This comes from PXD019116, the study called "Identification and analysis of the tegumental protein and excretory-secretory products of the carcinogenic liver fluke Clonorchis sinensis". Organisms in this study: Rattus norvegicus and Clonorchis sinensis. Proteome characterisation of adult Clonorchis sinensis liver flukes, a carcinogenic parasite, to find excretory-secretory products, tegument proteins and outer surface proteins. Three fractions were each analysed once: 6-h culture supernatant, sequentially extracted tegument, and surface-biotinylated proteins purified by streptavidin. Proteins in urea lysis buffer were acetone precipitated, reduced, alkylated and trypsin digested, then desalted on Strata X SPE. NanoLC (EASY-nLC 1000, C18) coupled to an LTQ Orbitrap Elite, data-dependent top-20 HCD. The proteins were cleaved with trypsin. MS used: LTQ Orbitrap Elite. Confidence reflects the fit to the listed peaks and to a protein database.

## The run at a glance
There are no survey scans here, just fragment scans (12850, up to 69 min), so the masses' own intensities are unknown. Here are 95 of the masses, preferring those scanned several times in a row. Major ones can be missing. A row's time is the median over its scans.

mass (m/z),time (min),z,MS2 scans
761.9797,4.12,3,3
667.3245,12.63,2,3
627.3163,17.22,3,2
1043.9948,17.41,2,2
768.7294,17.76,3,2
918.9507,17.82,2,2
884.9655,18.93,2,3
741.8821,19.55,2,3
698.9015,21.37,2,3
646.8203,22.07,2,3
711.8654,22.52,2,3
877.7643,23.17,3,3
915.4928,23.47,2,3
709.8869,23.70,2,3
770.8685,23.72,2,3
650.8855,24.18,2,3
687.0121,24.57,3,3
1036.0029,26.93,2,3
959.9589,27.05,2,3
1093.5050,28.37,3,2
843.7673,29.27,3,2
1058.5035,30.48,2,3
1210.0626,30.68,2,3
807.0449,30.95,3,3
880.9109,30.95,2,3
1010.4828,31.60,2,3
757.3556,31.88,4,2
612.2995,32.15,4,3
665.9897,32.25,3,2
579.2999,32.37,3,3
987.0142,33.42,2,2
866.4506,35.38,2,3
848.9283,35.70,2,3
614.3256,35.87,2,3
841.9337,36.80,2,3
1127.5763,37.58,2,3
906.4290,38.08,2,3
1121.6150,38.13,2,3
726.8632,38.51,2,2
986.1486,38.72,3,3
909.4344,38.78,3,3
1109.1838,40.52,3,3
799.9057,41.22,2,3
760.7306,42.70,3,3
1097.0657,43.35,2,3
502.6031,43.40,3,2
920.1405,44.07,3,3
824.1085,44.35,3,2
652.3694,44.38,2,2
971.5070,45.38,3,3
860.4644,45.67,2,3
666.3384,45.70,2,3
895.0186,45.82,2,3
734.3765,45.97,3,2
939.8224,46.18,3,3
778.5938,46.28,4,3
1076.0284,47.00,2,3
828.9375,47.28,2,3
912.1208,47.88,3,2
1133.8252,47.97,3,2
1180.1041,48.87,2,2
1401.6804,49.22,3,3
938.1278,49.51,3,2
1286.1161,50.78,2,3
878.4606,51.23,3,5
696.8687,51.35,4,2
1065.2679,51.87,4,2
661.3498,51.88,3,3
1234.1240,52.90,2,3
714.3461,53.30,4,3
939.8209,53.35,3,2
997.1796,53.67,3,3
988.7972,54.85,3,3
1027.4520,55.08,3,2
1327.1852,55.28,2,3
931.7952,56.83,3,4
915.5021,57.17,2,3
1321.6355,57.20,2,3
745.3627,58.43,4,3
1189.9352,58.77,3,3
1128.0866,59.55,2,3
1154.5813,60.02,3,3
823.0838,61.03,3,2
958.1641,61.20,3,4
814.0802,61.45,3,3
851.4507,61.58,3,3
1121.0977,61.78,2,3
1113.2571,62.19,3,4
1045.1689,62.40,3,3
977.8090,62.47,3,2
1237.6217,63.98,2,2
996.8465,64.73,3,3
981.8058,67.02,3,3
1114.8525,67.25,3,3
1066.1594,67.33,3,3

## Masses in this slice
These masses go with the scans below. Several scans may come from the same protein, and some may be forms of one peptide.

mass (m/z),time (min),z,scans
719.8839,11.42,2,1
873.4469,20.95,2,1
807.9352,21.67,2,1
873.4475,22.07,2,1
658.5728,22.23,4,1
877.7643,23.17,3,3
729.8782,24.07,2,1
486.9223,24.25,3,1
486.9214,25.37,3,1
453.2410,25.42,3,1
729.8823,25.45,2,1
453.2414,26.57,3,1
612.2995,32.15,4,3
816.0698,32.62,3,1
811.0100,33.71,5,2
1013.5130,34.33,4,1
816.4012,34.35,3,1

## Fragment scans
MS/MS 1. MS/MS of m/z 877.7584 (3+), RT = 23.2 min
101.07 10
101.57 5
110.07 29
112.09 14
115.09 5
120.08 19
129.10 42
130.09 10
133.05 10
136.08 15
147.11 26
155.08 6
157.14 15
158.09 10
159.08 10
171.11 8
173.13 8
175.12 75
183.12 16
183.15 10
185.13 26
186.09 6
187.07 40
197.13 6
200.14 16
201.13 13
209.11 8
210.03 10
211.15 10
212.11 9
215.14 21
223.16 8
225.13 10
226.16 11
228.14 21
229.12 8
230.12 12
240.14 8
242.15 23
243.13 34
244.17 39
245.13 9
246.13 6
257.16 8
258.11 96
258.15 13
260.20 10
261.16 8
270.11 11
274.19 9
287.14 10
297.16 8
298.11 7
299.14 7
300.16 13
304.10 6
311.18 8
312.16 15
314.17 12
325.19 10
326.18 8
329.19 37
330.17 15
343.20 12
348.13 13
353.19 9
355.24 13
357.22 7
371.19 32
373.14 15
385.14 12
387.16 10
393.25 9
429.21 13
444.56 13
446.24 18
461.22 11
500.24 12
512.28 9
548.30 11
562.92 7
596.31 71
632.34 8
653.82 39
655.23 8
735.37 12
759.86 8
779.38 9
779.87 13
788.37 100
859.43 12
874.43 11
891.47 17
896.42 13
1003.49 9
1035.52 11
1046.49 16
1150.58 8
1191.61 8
Assignments: y14²⁺ = 788.37, b3 = 258.11, y1 = 175.12, y10²⁺ = 596.31, b2 = 187.07, y11²⁺ = 653.82, y3 = 329.19, int(LE) = 243.13, b4 = 371.19, int(AL) = 185.13, int(IQ) = 242.15, int(LE-CO) = 215.14, int(QV) = 228.14, imm. F = 120.08, y7²⁺ = 446.24, y7 = 891.47, y9-NH3 = 1046.49, int(AL-CO) = 157.14, imm. R-NH3 = 112.09, y14-NH3²⁺ = 779.87, a4 = 343.20, b5 = 500.24, a3 = 230.12, int(ALE) = 314.17, int(DGP) = 270.11, y7-NH3 = 874.43, imm. Q = 101.07, y1-NH3 = 158.09, a2 = 159.08, int(LE-H2O) = 225.13, b4-H2O = 353.19, y14-H2O²⁺ = 779.38, y13²⁺ = 759.86, y10 = 1191.61, int(GP) = 155.08
Peptide: ADALEIQVTDGPDDKGDMFQRPGR [99%]
Source protein: Iso-1-cytochrome c (CSKR_100245, A0A8T1MK39)

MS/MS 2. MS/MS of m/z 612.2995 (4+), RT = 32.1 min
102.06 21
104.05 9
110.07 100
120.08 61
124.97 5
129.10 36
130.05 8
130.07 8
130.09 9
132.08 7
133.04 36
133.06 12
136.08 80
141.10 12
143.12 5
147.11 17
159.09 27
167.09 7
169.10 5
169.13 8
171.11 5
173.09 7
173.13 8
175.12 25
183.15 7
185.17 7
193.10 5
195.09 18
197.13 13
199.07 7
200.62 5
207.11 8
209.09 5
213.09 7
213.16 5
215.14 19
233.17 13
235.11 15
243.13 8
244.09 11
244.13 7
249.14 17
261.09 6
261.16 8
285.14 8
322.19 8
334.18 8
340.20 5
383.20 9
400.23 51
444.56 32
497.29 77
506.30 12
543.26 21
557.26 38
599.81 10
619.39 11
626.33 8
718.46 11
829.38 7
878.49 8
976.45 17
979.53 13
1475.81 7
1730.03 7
Assignments: imm. H = 110.07, imm. Y = 136.08, y5 = 497.29, imm. F = 120.08, y4 = 400.23, b9²⁺ = 557.26, imm. C(cam) = 133.04, y1 = 175.12, imm. E = 102.06, int(LT) = 215.14, b2 = 195.09, y5²⁺ = 249.14, b8 = 976.45, int(LT-H2O) = 197.13, int(PA-CO) = 141.10, y4-NH3 = 383.20, y6 = 626.33, int(FH) = 285.14, b7 = 829.38, a2 = 167.09, int(PA) = 169.10, y4²⁺ = 200.62
Peptide: HGKEDYVFHLLTGYC(cam)EPPAGR [90%]
Source protein: Iso-1-cytochrome c (CSKR_100245, A0A8T1MK39)

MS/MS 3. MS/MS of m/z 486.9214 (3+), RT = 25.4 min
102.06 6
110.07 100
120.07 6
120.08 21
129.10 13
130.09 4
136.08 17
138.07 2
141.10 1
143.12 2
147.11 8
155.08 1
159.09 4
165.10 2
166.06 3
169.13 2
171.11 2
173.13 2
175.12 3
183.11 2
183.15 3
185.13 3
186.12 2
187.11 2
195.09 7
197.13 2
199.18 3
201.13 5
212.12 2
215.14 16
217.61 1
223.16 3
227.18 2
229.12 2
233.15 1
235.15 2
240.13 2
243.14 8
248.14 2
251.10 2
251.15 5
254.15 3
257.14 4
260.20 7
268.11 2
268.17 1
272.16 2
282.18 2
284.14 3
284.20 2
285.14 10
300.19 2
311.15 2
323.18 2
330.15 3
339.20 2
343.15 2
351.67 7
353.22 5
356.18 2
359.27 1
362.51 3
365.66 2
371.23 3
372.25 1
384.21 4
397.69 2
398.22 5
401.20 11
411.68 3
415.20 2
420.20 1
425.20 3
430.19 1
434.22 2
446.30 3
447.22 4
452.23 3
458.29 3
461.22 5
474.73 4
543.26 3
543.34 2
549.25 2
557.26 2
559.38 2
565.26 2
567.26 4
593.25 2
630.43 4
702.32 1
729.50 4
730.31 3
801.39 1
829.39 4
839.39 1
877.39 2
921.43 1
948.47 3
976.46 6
Relative to scan 2, this peptide measures about 987.43 Da lighter. Shared peaks include scan 2's b2, b7, b8 and b9²⁺.
Assignments: imm. H = 110.07, imm. F = 120.08, imm. Y = 136.08, y2-H2O = 215.14, int(FH) = 285.14, b2 = 195.09, y1-H2O = 102.06, b8 = 976.46, y1 = 120.07, int(FHL) = 398.22, int(HL) = 251.15, int(FH-CO) = 257.14, b5 = 567.26, int(VFH) = 384.21, b7 = 829.39, int(HL-CO) = 223.16, b4 = 452.23, b6 = 730.31, int(LL-CO) = 199.18, a8 = 948.47, b6²⁺ = 365.66, b4-H2O = 434.22, int(GK) = 186.12, b7²⁺ = 415.20, int(LL) = 227.18, b9²⁺ = 557.26, b5-H2O = 549.25, b3 = 323.18, int(GKED) = 430.19, b4-H2O²⁺ = 217.61, a7 = 801.39, y2 = 233.15, a6 = 702.32
Peptide: HGKEDYVFHLLT [99%]
Source protein: Iso-1-cytochrome c (CSKR_100245, A0A8T1MK39)

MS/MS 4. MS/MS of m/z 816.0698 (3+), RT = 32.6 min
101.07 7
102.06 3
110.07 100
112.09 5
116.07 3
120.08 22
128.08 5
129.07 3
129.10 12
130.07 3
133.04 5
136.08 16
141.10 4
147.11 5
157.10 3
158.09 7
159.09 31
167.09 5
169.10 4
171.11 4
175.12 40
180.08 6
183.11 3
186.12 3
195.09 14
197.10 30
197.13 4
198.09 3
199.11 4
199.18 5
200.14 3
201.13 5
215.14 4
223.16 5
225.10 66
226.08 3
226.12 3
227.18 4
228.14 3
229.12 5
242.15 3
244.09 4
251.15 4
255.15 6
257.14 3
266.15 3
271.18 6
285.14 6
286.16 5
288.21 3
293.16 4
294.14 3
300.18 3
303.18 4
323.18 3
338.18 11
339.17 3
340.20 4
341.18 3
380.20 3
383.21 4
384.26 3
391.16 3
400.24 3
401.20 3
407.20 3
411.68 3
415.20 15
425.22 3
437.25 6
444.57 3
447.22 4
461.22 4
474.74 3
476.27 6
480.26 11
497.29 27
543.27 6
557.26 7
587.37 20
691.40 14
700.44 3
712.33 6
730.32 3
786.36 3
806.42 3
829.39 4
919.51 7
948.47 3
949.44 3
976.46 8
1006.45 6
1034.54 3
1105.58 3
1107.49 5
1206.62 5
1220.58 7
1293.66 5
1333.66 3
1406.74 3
The same neutral mass as scan 2, at another charge and at about the same time. The peaks in common include scan 2's b2, b7, b8, b9²⁺, y1, y4 and y5.
Assignments: imm. H = 110.07, y1 = 175.12, y5 = 497.29, imm. F = 120.08, imm. Y = 136.08, b7²⁺ = 415.20, b2 = 195.09, y5-NH3 = 480.26, b8 = 976.46, y11 = 1220.58, b9²⁺ = 557.26, y1-NH3 = 158.09, int(AG-CO) = 101.07, int(FH) = 285.14, y9 = 1006.45, y10 = 1107.49, int(LL-CO) = 199.18, a2 = 167.09, imm. C(cam) = 133.04, int(HL-CO) = 223.16, imm. R-NH3 = 112.09, y3-NH3 = 286.16, int(PA) = 169.10, y3 = 303.18, int(HL) = 251.15, b7 = 829.39, int(LT-H2O) = 197.13, int(LL) = 227.18, y4-NH3 = 383.21, int(PA-CO) = 141.10, int(LT) = 215.14, int(GK) = 186.12, y12 = 1333.66, y4 = 400.24, imm. E = 102.06, b3 = 323.18, int(FH-CO) = 257.14, int(AG) = 129.07, y7 = 786.36, b6 = 730.32, int(PAG) = 226.12, a8 = 948.47, int(PPA) = 266.15
Peptide: HGKEDYVFHLLTGYC(cam)EPPAGR [99%]
Source protein: Iso-1-cytochrome c (CSKR_100245, A0A8T1MK39)

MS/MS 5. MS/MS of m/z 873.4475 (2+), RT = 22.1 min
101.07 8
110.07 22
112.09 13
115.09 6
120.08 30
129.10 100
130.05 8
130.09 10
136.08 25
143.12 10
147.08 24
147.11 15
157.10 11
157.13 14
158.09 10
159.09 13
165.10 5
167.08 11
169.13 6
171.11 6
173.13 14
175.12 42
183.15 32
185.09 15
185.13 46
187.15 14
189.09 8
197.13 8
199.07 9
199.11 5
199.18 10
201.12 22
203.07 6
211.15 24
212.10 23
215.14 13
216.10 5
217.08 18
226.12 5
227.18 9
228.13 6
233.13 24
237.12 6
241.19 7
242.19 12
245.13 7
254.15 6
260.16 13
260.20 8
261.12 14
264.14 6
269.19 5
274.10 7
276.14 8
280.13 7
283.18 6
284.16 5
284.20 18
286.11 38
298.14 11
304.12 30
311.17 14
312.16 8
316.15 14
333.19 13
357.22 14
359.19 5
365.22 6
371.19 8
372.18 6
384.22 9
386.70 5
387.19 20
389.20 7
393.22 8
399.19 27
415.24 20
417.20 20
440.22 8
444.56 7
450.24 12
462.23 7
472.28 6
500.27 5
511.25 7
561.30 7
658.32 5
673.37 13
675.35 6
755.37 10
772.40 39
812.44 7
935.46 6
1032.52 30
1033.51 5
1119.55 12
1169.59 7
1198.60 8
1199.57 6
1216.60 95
Assignments: y11 = 1216.60, y1 = 175.12, y7 = 772.40, int(SDT-H2O) = 286.11, int(SDT) = 304.12, y9 = 1032.52, b4-H2O = 399.19, imm. Y = 136.08, b2 = 201.12, b4 = 417.20, int(VEAS) = 387.19, a2 = 173.13, int(PNV) = 311.17, b3 = 316.15, y3 = 333.19, imm. R-NH3 = 112.09, y10 = 1119.55, b3-H2O = 298.14, y1-NH3 = 158.09, y7-NH3 = 755.37, y11-H2O = 1198.60, int(PNVE) = 440.22, y5 = 561.30, a4 = 389.20, y4 = 462.23, y2-NH3 = 245.13, int(PNVEA) = 511.25, y11-NH3 = 1199.57, y8 = 935.46, y6 = 675.35, y6-NH3 = 658.32
Peptide: LSDTLPSPYPNVEASR [99%]
Source protein: Iso-1-cytochrome c (CSKR_100245, A0A8T1MK39)

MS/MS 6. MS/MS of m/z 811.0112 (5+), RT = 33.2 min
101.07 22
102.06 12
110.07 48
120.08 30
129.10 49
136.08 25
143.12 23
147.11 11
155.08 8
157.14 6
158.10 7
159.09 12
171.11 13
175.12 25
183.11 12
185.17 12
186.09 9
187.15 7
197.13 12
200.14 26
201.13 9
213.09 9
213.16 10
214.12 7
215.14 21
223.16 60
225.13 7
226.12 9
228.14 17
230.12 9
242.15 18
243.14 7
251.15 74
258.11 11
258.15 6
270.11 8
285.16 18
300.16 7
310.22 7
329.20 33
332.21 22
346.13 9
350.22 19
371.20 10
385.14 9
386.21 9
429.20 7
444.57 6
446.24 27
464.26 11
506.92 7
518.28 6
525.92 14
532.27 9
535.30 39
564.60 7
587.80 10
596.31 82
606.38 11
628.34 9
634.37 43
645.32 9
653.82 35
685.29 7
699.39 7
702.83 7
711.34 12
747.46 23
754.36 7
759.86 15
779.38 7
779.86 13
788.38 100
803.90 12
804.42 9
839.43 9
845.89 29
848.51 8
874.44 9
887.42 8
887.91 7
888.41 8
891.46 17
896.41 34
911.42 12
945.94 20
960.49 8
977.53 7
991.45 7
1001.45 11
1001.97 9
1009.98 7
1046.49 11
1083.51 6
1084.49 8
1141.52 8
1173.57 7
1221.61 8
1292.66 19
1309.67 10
Against scan 1, the neutral mass is about 1419.77 Da heavier. Recurring here: scan 1's y1, y3, y7, y7²⁺, y10²⁺, y11²⁺, y13²⁺ and y14²⁺.
Assignments: y14²⁺ = 788.38, y10²⁺ = 596.31, b2 = 251.15, a2 = 223.16, imm. H = 110.07, b6 = 634.37, b5 = 535.30, y11²⁺ = 653.82, y16²⁺ = 896.41, y3 = 329.20, imm. F = 120.08, y15²⁺ = 845.89, y7²⁺ = 446.24, int(AK) = 200.14, y1 = 175.12, int(AV-CO) = 143.12, b7 = 747.46, imm. Q = 101.07, b3-H2O = 332.21, int(LT) = 215.14, y17²⁺ = 945.94, b3 = 350.22, b12 = 1292.66, int(IQ) = 242.15, int(VNA) = 285.16, y7 = 891.46, int(QV) = 228.14, y13²⁺ = 759.86, y14³⁺ = 525.92, y14-NH3²⁺ = 779.86, int(AV) = 171.11, int(VT-H2O) = 183.11, int(LV-CO) = 185.17, y12²⁺ = 711.34, imm. E = 102.06, b15²⁺ = 803.90, int(LT-H2O) = 197.13, int(ADA) = 258.11, y18-NH3²⁺ = 1001.45, y9-NH3 = 1046.49, a6 = 606.38, b4 = 464.26, int(LV) = 213.16, y10-NH3²⁺ = 587.80, int(DGPD) = 385.14, y7-NH3 = 874.44, y9²⁺ = 532.27, b16²⁺ = 839.43, int(NA) = 186.09, int(VT) = 201.13, int(TED) = 346.13, y11-NH3²⁺ = 645.32, y16-H2O²⁺ = 887.42, b8 = 848.51, b18²⁺ = 960.49, y16-NH3²⁺ M+1 = 888.41, int(GP) = 155.08, b11 = 1221.61, int(LT-CO) = 187.15, int(DAL) = 300.16, y18²⁺ = 1009.98, y14-H2O²⁺ = 779.38, int(LE) = 243.14, y12-NH3²⁺ = 702.83, y20³⁺ = 754.36, int(LE-H2O) = 225.13, y1-NH3 = 158.10, y13³⁺ = 506.92, y16-NH3²⁺ = 887.91, b5-NH3 = 518.28
Peptide: HLVNAVLTEDEAKADALEIQVTDGPDDKGDMFQRPGR [99%]
Source protein: Iso-1-cytochrome c (CSKR_100245, A0A8T1MK39)

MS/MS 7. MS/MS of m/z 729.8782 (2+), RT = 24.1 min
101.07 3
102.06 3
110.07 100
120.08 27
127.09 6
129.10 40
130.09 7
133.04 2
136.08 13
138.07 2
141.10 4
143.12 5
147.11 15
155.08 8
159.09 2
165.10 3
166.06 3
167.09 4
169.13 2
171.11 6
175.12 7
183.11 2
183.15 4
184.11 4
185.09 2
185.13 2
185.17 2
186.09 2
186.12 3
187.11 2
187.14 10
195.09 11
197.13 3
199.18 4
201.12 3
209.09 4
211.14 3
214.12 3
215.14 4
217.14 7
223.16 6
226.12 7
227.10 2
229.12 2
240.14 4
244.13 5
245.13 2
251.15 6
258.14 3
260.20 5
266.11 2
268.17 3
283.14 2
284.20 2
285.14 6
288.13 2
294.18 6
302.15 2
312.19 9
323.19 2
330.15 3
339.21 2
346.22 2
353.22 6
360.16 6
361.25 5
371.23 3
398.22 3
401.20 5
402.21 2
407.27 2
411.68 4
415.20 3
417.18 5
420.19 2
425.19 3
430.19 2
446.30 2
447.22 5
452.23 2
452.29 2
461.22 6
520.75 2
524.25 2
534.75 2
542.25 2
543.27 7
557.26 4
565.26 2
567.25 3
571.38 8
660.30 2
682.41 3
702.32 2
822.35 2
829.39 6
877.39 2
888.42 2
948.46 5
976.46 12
Assignments: no ion series assigned
Peptide: no confident match

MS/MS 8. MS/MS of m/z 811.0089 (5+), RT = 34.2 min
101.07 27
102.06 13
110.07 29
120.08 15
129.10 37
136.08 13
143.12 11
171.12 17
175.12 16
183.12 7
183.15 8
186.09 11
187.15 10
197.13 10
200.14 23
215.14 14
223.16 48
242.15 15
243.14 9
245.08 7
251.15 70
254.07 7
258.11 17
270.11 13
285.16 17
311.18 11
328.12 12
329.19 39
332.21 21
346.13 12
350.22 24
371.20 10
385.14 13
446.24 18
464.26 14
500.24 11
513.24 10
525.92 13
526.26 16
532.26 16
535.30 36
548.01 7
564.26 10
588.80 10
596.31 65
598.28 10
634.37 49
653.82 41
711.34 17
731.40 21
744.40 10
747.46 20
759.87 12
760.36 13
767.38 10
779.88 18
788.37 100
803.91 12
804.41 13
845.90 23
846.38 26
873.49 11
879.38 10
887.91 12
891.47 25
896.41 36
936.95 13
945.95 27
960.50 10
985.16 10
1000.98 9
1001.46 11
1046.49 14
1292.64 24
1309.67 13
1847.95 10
The same precursor as scan 6. Shared peaks include that scan's y11²⁺, y12²⁺, y13²⁺, y14²⁺, y14³⁺, y15²⁺, y16²⁺ and y17²⁺.
Assignments: y14²⁺ = 788.37, b2 = 251.15, y10²⁺ = 596.31, b6 = 634.37, a2 = 223.16, y11²⁺ = 653.82, y3 = 329.19, y16²⁺ = 896.41, b5 = 535.30, imm. H = 110.07, y17²⁺ = 945.95, imm. Q = 101.07, y7 = 891.47, b3 = 350.22, b12 = 1292.64, int(AK) = 200.14, y15²⁺ = 845.90, b3-H2O = 332.21, b7 = 747.46, y7²⁺ = 446.24, y14-NH3²⁺ = 779.88, int(AV) = 171.12, int(ADA) = 258.11, int(VNA) = 285.16, y12²⁺ = 711.34, y14³⁺ M+1 = 526.26, y1 = 175.12, y9²⁺ = 532.26, int(IQ) = 242.15, imm. F = 120.08, int(LT) = 215.14, y9-NH3 = 1046.49, b4 = 464.26, int(DGP) = 270.11, y17-H2O²⁺ = 936.95, y14³⁺ = 525.92, imm. E = 102.06, b15²⁺ M+1 = 804.41, y16-NH3²⁺ = 887.91, y13²⁺ = 759.87, int(TED) = 346.13, b15²⁺ = 803.91, int(PDD) = 328.12, int(AV-CO) = 143.12, y18-NH3²⁺ = 1001.46, int(LT-CO) = 187.15, b18²⁺ = 960.50, y15³⁺ = 564.26, int(LT-H2O) = 197.13, int(LE) = 243.14, y18-H2O²⁺ = 1000.98, int(ED) = 245.08
Peptide: HLVNAVLTEDEAKADALEIQVTDGPDDKGDMFQRPGR [99%]
Source protein: Iso-1-cytochrome c (CSKR_100245, A0A8T1MK39)

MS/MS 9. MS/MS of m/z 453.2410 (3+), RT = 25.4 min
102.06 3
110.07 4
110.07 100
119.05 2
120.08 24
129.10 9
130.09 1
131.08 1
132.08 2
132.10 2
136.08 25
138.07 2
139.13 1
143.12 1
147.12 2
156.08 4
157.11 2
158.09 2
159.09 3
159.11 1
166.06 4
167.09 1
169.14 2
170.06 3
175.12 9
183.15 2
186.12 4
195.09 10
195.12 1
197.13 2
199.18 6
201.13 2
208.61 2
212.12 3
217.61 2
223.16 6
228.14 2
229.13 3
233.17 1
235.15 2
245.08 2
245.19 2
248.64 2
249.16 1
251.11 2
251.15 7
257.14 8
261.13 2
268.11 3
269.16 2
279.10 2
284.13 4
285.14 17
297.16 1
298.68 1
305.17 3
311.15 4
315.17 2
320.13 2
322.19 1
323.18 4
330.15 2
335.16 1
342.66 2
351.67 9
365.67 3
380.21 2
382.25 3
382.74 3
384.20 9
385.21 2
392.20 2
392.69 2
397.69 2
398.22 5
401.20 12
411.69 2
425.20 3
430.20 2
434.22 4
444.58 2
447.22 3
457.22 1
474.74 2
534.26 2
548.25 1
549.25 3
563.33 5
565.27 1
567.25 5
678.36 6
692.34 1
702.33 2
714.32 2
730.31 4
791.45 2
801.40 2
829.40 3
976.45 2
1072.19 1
Against scan 3, the neutral mass is about 101.04 Da lighter. The peaks in common include scan 3's b2, b3, b5, b6, b6²⁺, b7 and b8. Shifted by that mass: scan 3's y2 to 132.10 (y1 here).
Assignments: imm. H = 110.07, imm. Y = 136.08, imm. F = 120.08, int(FH) = 285.14, b2 = 195.09, int(VFH) = 384.20, int(FH-CO) = 257.14, int(HL) = 251.15, int(HL-CO) = 223.16, int(FHL) = 398.22, b5 = 567.25, b5²⁺ = 284.13, b4-H2O = 434.22, int(GK) = 186.12, b6 = 730.31, b3 = 323.18, b5-H2O = 549.25, y3 = 382.25, b6²⁺ = 365.67, b3-H2O = 305.17, b7 = 829.40, imm. E = 102.06, a6 = 702.33, int(DY-CO) = 251.11, b4-H2O²⁺ = 217.61, b8 = 976.45, a7 = 801.40, int(GKED) = 430.20, y2 = 245.19, int(GKE) = 315.17, y6 = 791.45, y1 = 132.10, int(DY) = 279.10, int(ED) = 245.08, a2 = 167.09, b9-H2O²⁺ = 548.25, int(GKE-H2O) = 297.16
Peptide: HGKEDYVFHLL [99%]
Source protein: Iso-1-cytochrome c (CSKR_100245, A0A8T1MK39)

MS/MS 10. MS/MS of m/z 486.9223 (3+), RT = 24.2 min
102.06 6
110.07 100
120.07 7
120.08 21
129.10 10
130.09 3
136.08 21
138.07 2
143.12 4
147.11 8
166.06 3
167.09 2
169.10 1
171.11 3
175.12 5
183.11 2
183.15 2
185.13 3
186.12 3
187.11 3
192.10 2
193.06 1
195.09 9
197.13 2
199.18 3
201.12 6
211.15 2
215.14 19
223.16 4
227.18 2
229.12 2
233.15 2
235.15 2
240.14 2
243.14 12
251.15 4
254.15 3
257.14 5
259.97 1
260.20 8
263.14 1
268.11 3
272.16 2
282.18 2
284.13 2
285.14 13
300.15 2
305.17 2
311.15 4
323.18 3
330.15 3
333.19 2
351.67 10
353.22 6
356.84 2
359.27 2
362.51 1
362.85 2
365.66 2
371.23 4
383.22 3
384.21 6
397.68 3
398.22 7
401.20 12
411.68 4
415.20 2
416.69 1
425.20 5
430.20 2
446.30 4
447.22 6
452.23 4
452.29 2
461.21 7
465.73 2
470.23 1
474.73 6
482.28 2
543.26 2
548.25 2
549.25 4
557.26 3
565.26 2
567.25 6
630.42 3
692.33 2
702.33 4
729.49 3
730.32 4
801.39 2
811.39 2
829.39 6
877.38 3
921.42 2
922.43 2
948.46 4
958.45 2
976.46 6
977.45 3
Same precursor as scan 3. Shared peaks include scan 3's b6, b6²⁺, b7, b7²⁺, b8, b9²⁺, y1 and y2.
Assignments: imm. H = 110.07, imm. F = 120.08, imm. Y = 136.08, y2-H2O = 215.14, int(FH) = 285.14, b2 = 195.09, y1 = 120.07, int(FHL) = 398.22, b7 = 829.39, b8 = 976.46, int(VFH) = 384.21, y1-H2O = 102.06, b5 = 567.25, int(FH-CO) = 257.14, int(HL) = 251.15, b6 = 730.32, a8 = 948.46, b5-H2O = 549.25, b4 = 452.23, int(HL-CO) = 223.16, a6 = 702.33, b9²⁺ = 557.26, int(GK) = 186.12, int(LL-CO) = 199.18, b3 = 323.18, b5²⁺ = 284.13, y2 = 233.15, b6²⁺ = 365.66, b7²⁺ = 415.20, a2 = 167.09, int(YV-CO) = 235.15, int(LL) = 227.18, b8-H2O = 958.45, a7 = 801.39, b7-H2O = 811.39, b3-H2O = 305.17, int(GKED) = 430.20, int(YV) = 263.14
Peptide: HGKEDYVFHLLT [99%]
Source protein: Iso-1-cytochrome c (CSKR_100245, A0A8T1MK39)

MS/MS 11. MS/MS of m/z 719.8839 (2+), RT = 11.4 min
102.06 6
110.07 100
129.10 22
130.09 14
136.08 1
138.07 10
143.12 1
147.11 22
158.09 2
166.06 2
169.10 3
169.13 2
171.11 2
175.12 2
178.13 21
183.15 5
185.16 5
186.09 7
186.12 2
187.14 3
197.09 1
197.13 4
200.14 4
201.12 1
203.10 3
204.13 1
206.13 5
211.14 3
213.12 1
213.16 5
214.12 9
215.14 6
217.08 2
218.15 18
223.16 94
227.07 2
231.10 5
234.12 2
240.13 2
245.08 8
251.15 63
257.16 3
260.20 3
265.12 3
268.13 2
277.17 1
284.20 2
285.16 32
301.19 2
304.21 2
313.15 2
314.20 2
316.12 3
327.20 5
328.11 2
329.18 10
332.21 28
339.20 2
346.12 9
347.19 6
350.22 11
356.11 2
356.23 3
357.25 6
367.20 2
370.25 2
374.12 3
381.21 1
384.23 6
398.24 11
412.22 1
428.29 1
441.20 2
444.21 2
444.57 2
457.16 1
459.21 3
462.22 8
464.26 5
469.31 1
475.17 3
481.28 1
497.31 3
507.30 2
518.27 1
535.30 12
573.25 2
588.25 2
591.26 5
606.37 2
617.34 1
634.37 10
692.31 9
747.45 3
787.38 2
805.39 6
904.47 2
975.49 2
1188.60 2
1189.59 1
Relative to scan 8, the neutral mass is about 2612.25 Da lighter. Shared peaks include scan 8's b2, b3, b4, b5, b6 and b7.
Assignments: imm. H = 110.07, a2 = 223.16, b2 = 251.15, int(VNA) = 285.16, b3-H2O = 332.21, y1 = 147.11, y1-H2O = 129.10, y2 = 218.15, y1-NH3 = 130.09, b5 = 535.30, b3 = 350.22, int(LVNA) = 398.24, y3-H2O = 329.18, b6 = 634.37, int(TED) = 346.12, int(VN) = 214.12, y6 = 692.31, int(ED) = 245.08, y4 = 462.22, int(NA) = 186.09, imm. E = 102.06, y7 = 805.39, y3 = 347.19, int(LT) = 215.14, int(VNAV) = 384.23, int(LVN) = 327.20, b4 = 464.26, y5 = 591.26, int(LV) = 213.16, int(LV-CO) = 185.16, int(TE) = 231.10, int(LT-H2O) = 197.13, y2-H2O = 200.14, int(LTED) = 459.21, int(LT-CO) = 187.14, int(TE-CO) = 203.10, int(TEDE) = 475.17, b7 = 747.45, int(DEA) = 316.12, int(EDE) = 374.12, a5 = 507.30, int(EDE-H2O) = 356.11, y8 = 904.47, int(NA-CO) = 158.09, a6 = 606.37, int(ED-CO) = 217.08, int(AV) = 171.11, y5-H2O = 573.25, y7-H2O = 787.38, y11 = 1188.60, int(ED-H2O) = 227.07, int(TED-H2O) = 328.11, y4-H2O = 444.21, y9 = 975.49, int(VN-CO) = 186.12, int(AVL) = 284.20, y2-NH3 = 201.12, b5-NH3 = 518.27, b6-NH3 = 617.34, int(AV-CO) = 143.12
Peptide: HLVNAVLTEDEAK [99%]
Source protein: Iso-1-cytochrome c (CSKR_100245, A0A8T1MK39)

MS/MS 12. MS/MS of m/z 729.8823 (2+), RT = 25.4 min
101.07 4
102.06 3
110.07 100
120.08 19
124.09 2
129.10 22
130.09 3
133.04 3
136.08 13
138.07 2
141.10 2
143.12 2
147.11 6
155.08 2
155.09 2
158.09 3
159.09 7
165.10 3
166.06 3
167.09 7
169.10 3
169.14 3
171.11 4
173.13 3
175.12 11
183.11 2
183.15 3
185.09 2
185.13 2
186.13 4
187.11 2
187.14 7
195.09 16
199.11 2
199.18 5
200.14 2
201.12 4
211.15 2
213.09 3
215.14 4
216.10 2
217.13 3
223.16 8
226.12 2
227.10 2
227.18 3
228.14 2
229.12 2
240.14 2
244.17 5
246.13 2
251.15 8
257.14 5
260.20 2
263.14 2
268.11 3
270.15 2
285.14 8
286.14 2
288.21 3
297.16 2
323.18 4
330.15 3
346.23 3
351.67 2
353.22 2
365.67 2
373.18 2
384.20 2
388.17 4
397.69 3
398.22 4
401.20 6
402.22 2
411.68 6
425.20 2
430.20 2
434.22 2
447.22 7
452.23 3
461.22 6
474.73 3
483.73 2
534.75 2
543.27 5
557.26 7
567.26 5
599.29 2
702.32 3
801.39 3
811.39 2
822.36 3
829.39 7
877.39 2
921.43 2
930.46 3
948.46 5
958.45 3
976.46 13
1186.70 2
The same neutral mass as scan 10, in a different charge state. The peaks in common include scan 10's b2, b3, b4, b5, b6²⁺, b7, b8 and b9²⁺.
Assignments: imm. H = 110.07, imm. F = 120.08, b2 = 195.09, b8 = 976.46, imm. Y = 136.08, int(HL) = 251.15, int(FH) = 285.14, int(HL-CO) = 223.16, b9²⁺ = 557.26, b7 = 829.39, a2 = 167.09, int(LL-CO) = 199.18, a8 = 948.46, b5 = 567.26, int(FH-CO) = 257.14, int(GK) = 186.13, int(FHL) = 398.22, b3 = 323.18, y2-H2O = 215.14, y1-H2O = 102.06, int(LL) = 227.18, a7 = 801.39, b4 = 452.23, b8-H2O = 958.45, b7-H2O = 811.39, int(GKED) = 430.20, int(VFH) = 384.20, b6²⁺ = 365.67, int(YV) = 263.14, b4-H2O = 434.22, int(KED) = 373.18
Peptide: HGKEDYVFHLLT [99%]
Source protein: Iso-1-cytochrome c (CSKR_100245, A0A8T1MK39)

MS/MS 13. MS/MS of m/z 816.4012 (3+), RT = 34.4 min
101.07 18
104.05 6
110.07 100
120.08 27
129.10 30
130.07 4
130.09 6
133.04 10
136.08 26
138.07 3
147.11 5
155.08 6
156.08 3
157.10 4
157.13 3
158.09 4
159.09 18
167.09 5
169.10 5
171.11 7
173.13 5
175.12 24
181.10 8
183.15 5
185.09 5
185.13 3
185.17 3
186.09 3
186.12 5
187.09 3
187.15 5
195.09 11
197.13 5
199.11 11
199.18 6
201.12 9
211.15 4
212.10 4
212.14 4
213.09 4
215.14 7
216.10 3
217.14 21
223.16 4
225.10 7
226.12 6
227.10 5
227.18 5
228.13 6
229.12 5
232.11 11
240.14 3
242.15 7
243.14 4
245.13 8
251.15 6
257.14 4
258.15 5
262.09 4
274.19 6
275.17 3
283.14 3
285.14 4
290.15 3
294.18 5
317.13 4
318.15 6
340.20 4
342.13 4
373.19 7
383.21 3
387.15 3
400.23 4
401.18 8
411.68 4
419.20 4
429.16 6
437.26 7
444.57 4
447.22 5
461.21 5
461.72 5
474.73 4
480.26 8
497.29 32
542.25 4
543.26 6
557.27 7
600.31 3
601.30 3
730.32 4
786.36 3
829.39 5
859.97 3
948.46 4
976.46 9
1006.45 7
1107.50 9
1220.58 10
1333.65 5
Assignments: imm. H = 110.07, y5 = 497.29, imm. F = 120.08, imm. Y = 136.08, y1 = 175.12, b2 = 195.09, imm. C(cam) = 133.04, y11 = 1220.58, y10 = 1107.50, b8 = 976.46, y5-NH3 = 480.26, b9²⁺ = 557.27, y9 = 1006.45, int(PAG) = 226.12, a2 = 167.09, y12 = 1333.65, b7 = 829.39, y1-NH3 = 158.09, a8 = 948.46, y4 = 400.23, b6 = 730.32, y7 = 786.36, y4-NH3 = 383.21
Peptide: HGKEDYVFHLLTGYC(cam)EPPAGR via the M+1 peak [99%]
Source protein: Iso-1-cytochrome c (CSKR_100245, A0A8T1MK39)

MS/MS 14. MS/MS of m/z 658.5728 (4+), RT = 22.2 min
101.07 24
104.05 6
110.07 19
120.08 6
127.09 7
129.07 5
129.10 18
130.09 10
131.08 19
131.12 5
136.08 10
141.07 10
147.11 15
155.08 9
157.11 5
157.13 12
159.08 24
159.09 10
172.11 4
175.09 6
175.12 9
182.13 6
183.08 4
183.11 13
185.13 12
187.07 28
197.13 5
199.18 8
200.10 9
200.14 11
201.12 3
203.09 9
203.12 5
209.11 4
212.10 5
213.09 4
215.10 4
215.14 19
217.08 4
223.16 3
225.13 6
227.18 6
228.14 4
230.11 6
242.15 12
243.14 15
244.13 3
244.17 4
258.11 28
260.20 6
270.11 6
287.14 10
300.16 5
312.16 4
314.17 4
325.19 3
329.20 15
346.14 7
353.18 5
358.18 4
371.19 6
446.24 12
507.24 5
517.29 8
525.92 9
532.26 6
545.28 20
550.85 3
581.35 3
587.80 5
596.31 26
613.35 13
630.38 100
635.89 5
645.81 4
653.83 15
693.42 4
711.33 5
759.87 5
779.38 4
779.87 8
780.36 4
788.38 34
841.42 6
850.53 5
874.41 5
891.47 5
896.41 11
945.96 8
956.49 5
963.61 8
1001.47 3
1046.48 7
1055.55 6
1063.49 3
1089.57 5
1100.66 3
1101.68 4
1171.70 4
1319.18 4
Same neutral mass as scan 1, at another charge. Shared peaks include that scan's y1, y3, y7, y7²⁺, y10²⁺, y11²⁺, y13²⁺ and y14²⁺.
Assignments: y14²⁺ = 788.38, b3 = 258.11, b2 = 187.07, y10²⁺ = 596.31, a2 = 159.08, imm. Q = 101.07, y3 = 329.20, y11²⁺ = 653.83, y5 = 613.35, y7²⁺ = 446.24, y16²⁺ = 896.41, y1 = 175.12, y14³⁺ = 525.92, y17²⁺ = 945.96, y14-NH3²⁺ = 779.87, y9-NH3 = 1046.48, b4 = 371.19, y9²⁺ = 532.26, int(DGP) = 270.11, imm. F = 120.08, a3 = 230.11, imm. M = 104.05, y12²⁺ = 711.33, y13²⁺ = 759.87, y1-H2O = 157.11, y10-NH3²⁺ = 587.80, b4-H2O = 353.18, int(DAL) = 300.16, y7 = 891.47, int(ALE) = 314.17, y14-H2O²⁺ = 779.38, y18-NH3²⁺ = 1001.47
Peptide: ADALEIQVTDGPDDKGDMFQRPGR [99%]
Source protein: Iso-1-cytochrome c (CSKR_100245, A0A8T1MK39)

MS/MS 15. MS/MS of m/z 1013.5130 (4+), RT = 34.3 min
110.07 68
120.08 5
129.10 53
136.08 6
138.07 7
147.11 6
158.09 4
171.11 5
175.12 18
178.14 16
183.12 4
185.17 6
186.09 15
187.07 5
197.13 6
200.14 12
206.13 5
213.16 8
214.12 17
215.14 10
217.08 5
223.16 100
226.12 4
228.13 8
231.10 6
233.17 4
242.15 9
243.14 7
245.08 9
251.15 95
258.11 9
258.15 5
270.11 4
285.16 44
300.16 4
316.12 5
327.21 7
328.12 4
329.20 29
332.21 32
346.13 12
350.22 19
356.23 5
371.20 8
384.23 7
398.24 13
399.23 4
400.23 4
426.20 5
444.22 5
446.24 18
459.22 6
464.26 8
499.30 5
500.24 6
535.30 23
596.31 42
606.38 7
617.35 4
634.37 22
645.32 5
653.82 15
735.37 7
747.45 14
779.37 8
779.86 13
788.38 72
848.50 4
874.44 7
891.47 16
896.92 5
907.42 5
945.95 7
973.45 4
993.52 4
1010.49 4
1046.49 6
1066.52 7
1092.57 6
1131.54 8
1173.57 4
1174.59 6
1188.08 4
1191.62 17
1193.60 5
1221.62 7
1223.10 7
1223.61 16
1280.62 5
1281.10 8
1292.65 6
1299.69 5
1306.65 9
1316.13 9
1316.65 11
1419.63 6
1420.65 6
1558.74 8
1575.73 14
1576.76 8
The same neutral mass as scan 6, at another charge. Shared peaks include that scan's y1, y3, y7, y7²⁺, y10²⁺, y11²⁺, y14²⁺ and y17²⁺.
Assignments: a2 = 223.16, b2 = 251.15, y14²⁺ = 788.38, imm. H = 110.07, int(VNA) = 285.16, y10²⁺ = 596.31, b3-H2O = 332.21, y3 = 329.20, b5 = 535.30, b6 = 634.37, b3 = 350.22, y1 = 175.12, y7²⁺ = 446.24, int(VN) = 214.12, y10 = 1191.62, y22²⁺ M+1 = 1223.61, y7 = 891.47, int(NA) = 186.09, y11²⁺ = 653.82, b7 = 747.45, y14 = 1575.73, int(LVNA) = 398.24, y14-NH3²⁺ = 779.86, int(TED) = 346.13, int(AK) = 200.14, int(LT) = 215.14, int(IQ) = 242.15, y24²⁺ = 1316.13, int(ADA) = 258.11, int(ED) = 245.08, b4 = 464.26, y14-H2O²⁺ = 779.37, int(EIQ) = 371.20, int(QV) = 228.13, int(LV) = 213.16, y19²⁺ = 1066.52, y22²⁺ = 1223.10, int(VNAV) = 384.23, int(LE) = 243.14, b11 = 1221.62, y17²⁺ = 945.95, y7-NH3 = 874.44, a6 = 606.38, int(LT-H2O) = 197.13, int(LV-CO) = 185.17, int(TE) = 231.10, y9-NH3 = 1046.49, b12 = 1292.65, y10-NH3 = 1174.59, b10 = 1092.57, int(TD) = 217.08, int(DEA) = 316.12, int(AV) = 171.11, y23²⁺ = 1280.62, y11-NH3²⁺ = 645.32, imm. F = 120.08, int(AD) = 187.07, int(DAL) = 300.16, b8 = 848.50, y1-NH3 = 158.09, int(PDD) = 328.12
Peptide: HLVNAVLTEDEAKADALEIQVTDGPDDKGDMFQRPGR [99%]
Source protein: Iso-1-cytochrome c (CSKR_100245, A0A8T1MK39)

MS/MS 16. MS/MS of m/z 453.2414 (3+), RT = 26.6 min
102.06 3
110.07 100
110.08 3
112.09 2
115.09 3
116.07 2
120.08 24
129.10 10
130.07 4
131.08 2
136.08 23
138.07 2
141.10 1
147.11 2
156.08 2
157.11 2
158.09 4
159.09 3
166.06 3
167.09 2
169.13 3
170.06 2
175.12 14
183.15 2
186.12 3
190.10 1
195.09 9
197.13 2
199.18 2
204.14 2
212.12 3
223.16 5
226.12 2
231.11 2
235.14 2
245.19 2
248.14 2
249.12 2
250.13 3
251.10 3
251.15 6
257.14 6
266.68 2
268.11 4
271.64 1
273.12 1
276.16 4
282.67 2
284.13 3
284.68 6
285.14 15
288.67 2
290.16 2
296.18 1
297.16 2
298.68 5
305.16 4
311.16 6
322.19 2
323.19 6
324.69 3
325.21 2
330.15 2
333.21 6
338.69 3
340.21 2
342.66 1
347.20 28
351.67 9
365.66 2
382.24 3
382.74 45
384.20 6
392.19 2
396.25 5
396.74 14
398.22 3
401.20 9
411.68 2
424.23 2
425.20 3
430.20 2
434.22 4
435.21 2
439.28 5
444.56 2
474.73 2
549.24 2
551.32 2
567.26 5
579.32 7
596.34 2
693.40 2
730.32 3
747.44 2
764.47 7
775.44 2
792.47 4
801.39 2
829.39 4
The same precursor as scan 9. Shared peaks include that scan's b2, b5, b5²⁺, b6, b6²⁺, b7, y2 and y3.
Assignments: imm. H = 110.07, imm. F = 120.08, imm. Y = 136.08, b2 = 195.09, int(VFH) = 384.20, b5 = 567.26, b4-H2O = 434.22, b7 = 829.39, b6 = 730.32, int(FHL) = 398.22, y3 = 382.24, b5²⁺ = 284.13, imm. E = 102.06, b6²⁺ = 365.66, int(GKED) = 430.20, b5-H2O = 549.24, a7 = 801.39, y2 = 245.19, a2 = 167.09
Peptide: HGKEDYVFHLL [50%] / another sequence or form [50%]
Source protein: Iso-1-cytochrome c (CSKR_100245, A0A8T1MK39), if the peptide is right

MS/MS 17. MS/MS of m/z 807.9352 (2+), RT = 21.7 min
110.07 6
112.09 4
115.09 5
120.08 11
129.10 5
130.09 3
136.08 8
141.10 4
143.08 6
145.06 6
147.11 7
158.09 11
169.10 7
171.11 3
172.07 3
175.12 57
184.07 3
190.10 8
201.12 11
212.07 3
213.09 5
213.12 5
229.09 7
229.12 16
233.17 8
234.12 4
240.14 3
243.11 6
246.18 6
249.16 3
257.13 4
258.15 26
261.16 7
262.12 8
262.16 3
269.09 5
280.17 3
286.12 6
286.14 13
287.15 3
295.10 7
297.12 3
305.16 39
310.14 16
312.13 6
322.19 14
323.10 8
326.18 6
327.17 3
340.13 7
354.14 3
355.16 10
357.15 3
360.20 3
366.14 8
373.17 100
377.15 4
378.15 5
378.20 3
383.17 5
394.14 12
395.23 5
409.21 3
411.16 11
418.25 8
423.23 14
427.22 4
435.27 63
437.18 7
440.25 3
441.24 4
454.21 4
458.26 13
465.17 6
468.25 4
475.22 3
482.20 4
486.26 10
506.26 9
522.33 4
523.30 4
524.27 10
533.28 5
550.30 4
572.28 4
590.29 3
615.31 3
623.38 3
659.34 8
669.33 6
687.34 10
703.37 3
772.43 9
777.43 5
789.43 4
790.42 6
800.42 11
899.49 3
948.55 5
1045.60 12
Assignments: y9 = 1045.60, b5-NH3 = 411.16, imm. Y = 136.08, y1 = 147.11, y2 = 246.18, b2 = 143.08, a2 = 115.09, y8 = 948.55, y1-H2O = 129.10, y10-NH3²⁺ = 550.30, b3 = 257.13, b6-NH3 = 482.20, y4 = 522.33, y9²⁺ = 523.30, b4-NH3 = 354.14, y5 = 623.38, y1-NH3 = 130.09
Peptide: AANNGAAPPDLTYIVK [90%]
Source protein: Iso-1-cytochrome c (CSKR_100245, A0A8T1MK39)

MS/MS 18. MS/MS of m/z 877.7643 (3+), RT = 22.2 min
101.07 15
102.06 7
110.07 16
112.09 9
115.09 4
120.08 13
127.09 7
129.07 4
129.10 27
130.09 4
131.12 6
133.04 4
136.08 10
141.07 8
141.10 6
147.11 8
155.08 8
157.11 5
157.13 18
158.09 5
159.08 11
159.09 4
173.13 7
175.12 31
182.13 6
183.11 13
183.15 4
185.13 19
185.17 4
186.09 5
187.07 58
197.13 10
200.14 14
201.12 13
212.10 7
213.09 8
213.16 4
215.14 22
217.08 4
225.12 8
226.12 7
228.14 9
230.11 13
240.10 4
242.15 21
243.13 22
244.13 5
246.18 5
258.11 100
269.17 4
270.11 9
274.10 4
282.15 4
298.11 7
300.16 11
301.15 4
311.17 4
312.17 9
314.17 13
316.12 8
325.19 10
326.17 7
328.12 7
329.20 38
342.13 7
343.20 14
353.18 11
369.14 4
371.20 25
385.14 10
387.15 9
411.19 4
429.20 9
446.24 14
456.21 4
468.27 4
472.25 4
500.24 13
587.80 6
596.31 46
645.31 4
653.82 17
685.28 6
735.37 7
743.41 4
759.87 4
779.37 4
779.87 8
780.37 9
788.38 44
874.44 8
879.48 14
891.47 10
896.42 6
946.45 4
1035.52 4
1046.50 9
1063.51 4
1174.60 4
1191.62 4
The same neutral mass as scan 14, at another charge and at about the same time. Shared peaks include that scan's y3, y7, y7²⁺, y10²⁺, y11²⁺, y13²⁺, y14²⁺ and y16²⁺.
Assignments: b3 = 258.11, b2 = 187.07, y10²⁺ = 596.31, y14²⁺ = 788.38, y3 = 329.20, y1 = 175.12, b4 = 371.20, int(LE-CO) = 215.14, int(LE) = 243.13, int(IQ) = 242.15, int(AL) = 185.13, int(AL-CO) = 157.13, y11²⁺ = 653.82, imm. Q = 101.07, a4 = 343.20, int(QV-CO) = 200.14, y7²⁺ = 446.24, b5 = 500.24, int(VT-H2O) = 183.11, int(ALE) = 314.17, imm. F = 120.08, a3 = 230.11, int(VT) = 201.12, a2 = 159.08, b4-H2O = 353.18, int(DAL) = 300.16, int(DGPD) = 385.14, y7 = 891.47, y14-NH3²⁺ M+1 = 780.37, y9-NH3 = 1046.50, int(QV) = 228.14, y3-NH3 = 312.17, int(DGP) = 270.11, int(DALE) = 429.20, imm. R-NH3 = 112.09, y14-NH3²⁺ = 779.87, int(GP) = 155.08, int(LE-H2O) = 225.12, int(PD) = 213.09, y7-NH3 = 874.44, int(VT-CO) = 173.13, int(PDD) = 328.12, int(GP-CO) = 127.09, imm. E = 102.06, y10-NH3²⁺ = 587.80, y16²⁺ = 896.42, y1-H2O = 157.11, y1-NH3 = 158.09, y10 = 1191.62, int(PDDK) = 456.21, y6-NH3 = 743.41, y11-NH3²⁺ = 645.31, int(TD) = 217.08, b3-H2O = 240.10, y13²⁺ = 759.87, y4-NH3 = 468.27, y9 = 1063.51, int(DKG) = 301.15, y14-H2O²⁺ = 779.37, int(TDG) = 274.10
Peptide: ADALEIQVTDGPDDKGDMFQRPGR [99%]
Source protein: Iso-1-cytochrome c (CSKR_100245, A0A8T1MK39)

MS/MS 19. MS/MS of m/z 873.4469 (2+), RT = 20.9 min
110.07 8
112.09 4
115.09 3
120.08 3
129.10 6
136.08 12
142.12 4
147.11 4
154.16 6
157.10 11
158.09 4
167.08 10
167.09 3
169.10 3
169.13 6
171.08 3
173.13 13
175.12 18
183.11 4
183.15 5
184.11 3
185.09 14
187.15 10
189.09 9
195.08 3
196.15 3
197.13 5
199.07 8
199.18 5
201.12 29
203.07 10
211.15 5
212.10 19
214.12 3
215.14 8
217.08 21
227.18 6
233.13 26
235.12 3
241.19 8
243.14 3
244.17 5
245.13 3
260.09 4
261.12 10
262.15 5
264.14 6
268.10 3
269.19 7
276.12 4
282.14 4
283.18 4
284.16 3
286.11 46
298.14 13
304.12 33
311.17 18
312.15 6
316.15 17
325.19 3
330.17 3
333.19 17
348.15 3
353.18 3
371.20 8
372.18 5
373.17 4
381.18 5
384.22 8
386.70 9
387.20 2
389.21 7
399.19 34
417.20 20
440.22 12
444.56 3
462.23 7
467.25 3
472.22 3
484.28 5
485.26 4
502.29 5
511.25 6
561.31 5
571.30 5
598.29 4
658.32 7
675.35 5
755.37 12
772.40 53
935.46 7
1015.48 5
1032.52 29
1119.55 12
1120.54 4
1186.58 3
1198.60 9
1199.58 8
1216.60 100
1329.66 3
Same precursor as scan 5. The peaks in common include scan 5's y4, y5, y6, y7, y8, y9, y10 and y11.
Assignments: y11 = 1216.60, y7 = 772.40, int(SDT-H2O) = 286.11, b4-H2O = 399.19, int(SDT) = 304.12, y9 = 1032.52, b2 = 201.12, int(PY-CO) = 233.13, int(DT) = 217.08, b4 = 417.20, int(PN) = 212.10, int(PNV) = 311.17, y1 = 175.12, b3 = 316.15, y3 = 333.19, int(PS) = 185.09, b3-H2O = 298.14, a2 = 173.13, y7-NH3 = 755.37, imm. Y = 136.08, int(PNVE) = 440.22, y10 = 1119.55, int(PS-CO) = 157.10, int(PS-H2O) = 167.08, int(PY) = 261.12, int(SD) = 203.07, int(TL-CO) = 187.15, int(DT-CO) = 189.09, y11-H2O = 1198.60, y11-NH3 = 1199.58, int(DT-H2O) = 199.07, int(TL) = 215.14, y4 = 462.23, y6-NH3 = 658.32, a4 = 389.21, y8 = 935.46, int(DTL-H2O) = 312.15, int(PNVEA) = 511.25, int(PSP-H2O) = 264.14, int(LP) = 211.15, int(PYPNV) = 571.30, y5 = 561.31, int(TL-H2O) = 197.13, int(LP-CO) = 183.15, y6 = 675.35, y2 = 262.15, int(PSP) = 282.14, y1-NH3 = 158.09, int(PNVEAS) = 598.29, b2-H2O = 183.11, imm. R-NH3 = 112.09, int(PYPN) = 472.22, int(NV) = 214.12, y2-NH3 = 245.13, int(DTL) = 330.17, int(PN-CO) = 184.11, int(SPY) = 348.15
Peptide: LSDTLPSPYPNVEASR [99%]
Source protein: Iso-1-cytochrome c (CSKR_100245, A0A8T1MK39)

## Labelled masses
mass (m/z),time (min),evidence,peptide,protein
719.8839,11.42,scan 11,HLVNAVLTEDEAK,Iso-1-cytochrome c (A0A8T1MK39)
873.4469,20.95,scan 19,LSDTLPSPYPNVEASR,Iso-1-cytochrome c (A0A8T1MK39)
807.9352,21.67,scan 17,AANNGAAPPDLTYIVK,Iso-1-cytochrome c (A0A8T1MK39)
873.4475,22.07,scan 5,LSDTLPSPYPNVEASR,Iso-1-cytochrome c (A0A8T1MK39)
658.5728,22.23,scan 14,ADALEIQVTDGPDDKGDMFQRPGR,Iso-1-cytochrome c (A0A8T1MK39)
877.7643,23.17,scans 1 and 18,ADALEIQVTDGPDDKGDMFQRPGR,Iso-1-cytochrome c (A0A8T1MK39)
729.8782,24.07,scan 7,unknown,-
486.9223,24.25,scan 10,HGKEDYVFHLLT,Iso-1-cytochrome c (A0A8T1MK39)
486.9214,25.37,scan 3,HGKEDYVFHLLT,Iso-1-cytochrome c (A0A8T1MK39)
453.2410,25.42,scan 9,HGKEDYVFHLL,Iso-1-cytochrome c (A0A8T1MK39)
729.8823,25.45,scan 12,HGKEDYVFHLLT,Iso-1-cytochrome c (A0A8T1MK39)
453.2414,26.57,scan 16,HGKEDYVFHLL (uncertain),"Iso-1-cytochrome c (A0A8T1MK39), if the peptide is right"
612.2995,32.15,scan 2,HGKEDYVFHLLTGYC(cam)EPPAGR,Iso-1-cytochrome c (A0A8T1MK39)
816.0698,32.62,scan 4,HGKEDYVFHLLTGYC(cam)EPPAGR,Iso-1-cytochrome c (A0A8T1MK39)
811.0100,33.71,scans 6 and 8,HLVNAVLTEDEAKADALEIQVTDGPDDKGDMFQRPGR,Iso-1-cytochrome c (A0A8T1MK39)
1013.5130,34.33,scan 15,HLVNAVLTEDEAKADALEIQVTDGPDDKGDMFQRPGR,Iso-1-cytochrome c (A0A8T1MK39)
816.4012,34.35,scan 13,HGKEDYVFHLLTGYC(cam)EPPAGR via the M+1 peak,Iso-1-cytochrome c (A0A8T1MK39)

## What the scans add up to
- Scans 1, 2, 3, 4, 5, 6, 8, 9, 10, 11, 12, 13, 14, 15, 17, 18 and 19: 8 peptides of Iso-1-cytochrome c (CSKR_100245, A0A8T1MK39). These scans cover residues 107-175 and 178-198 of its 303 residues. Scan 16 may belong here too.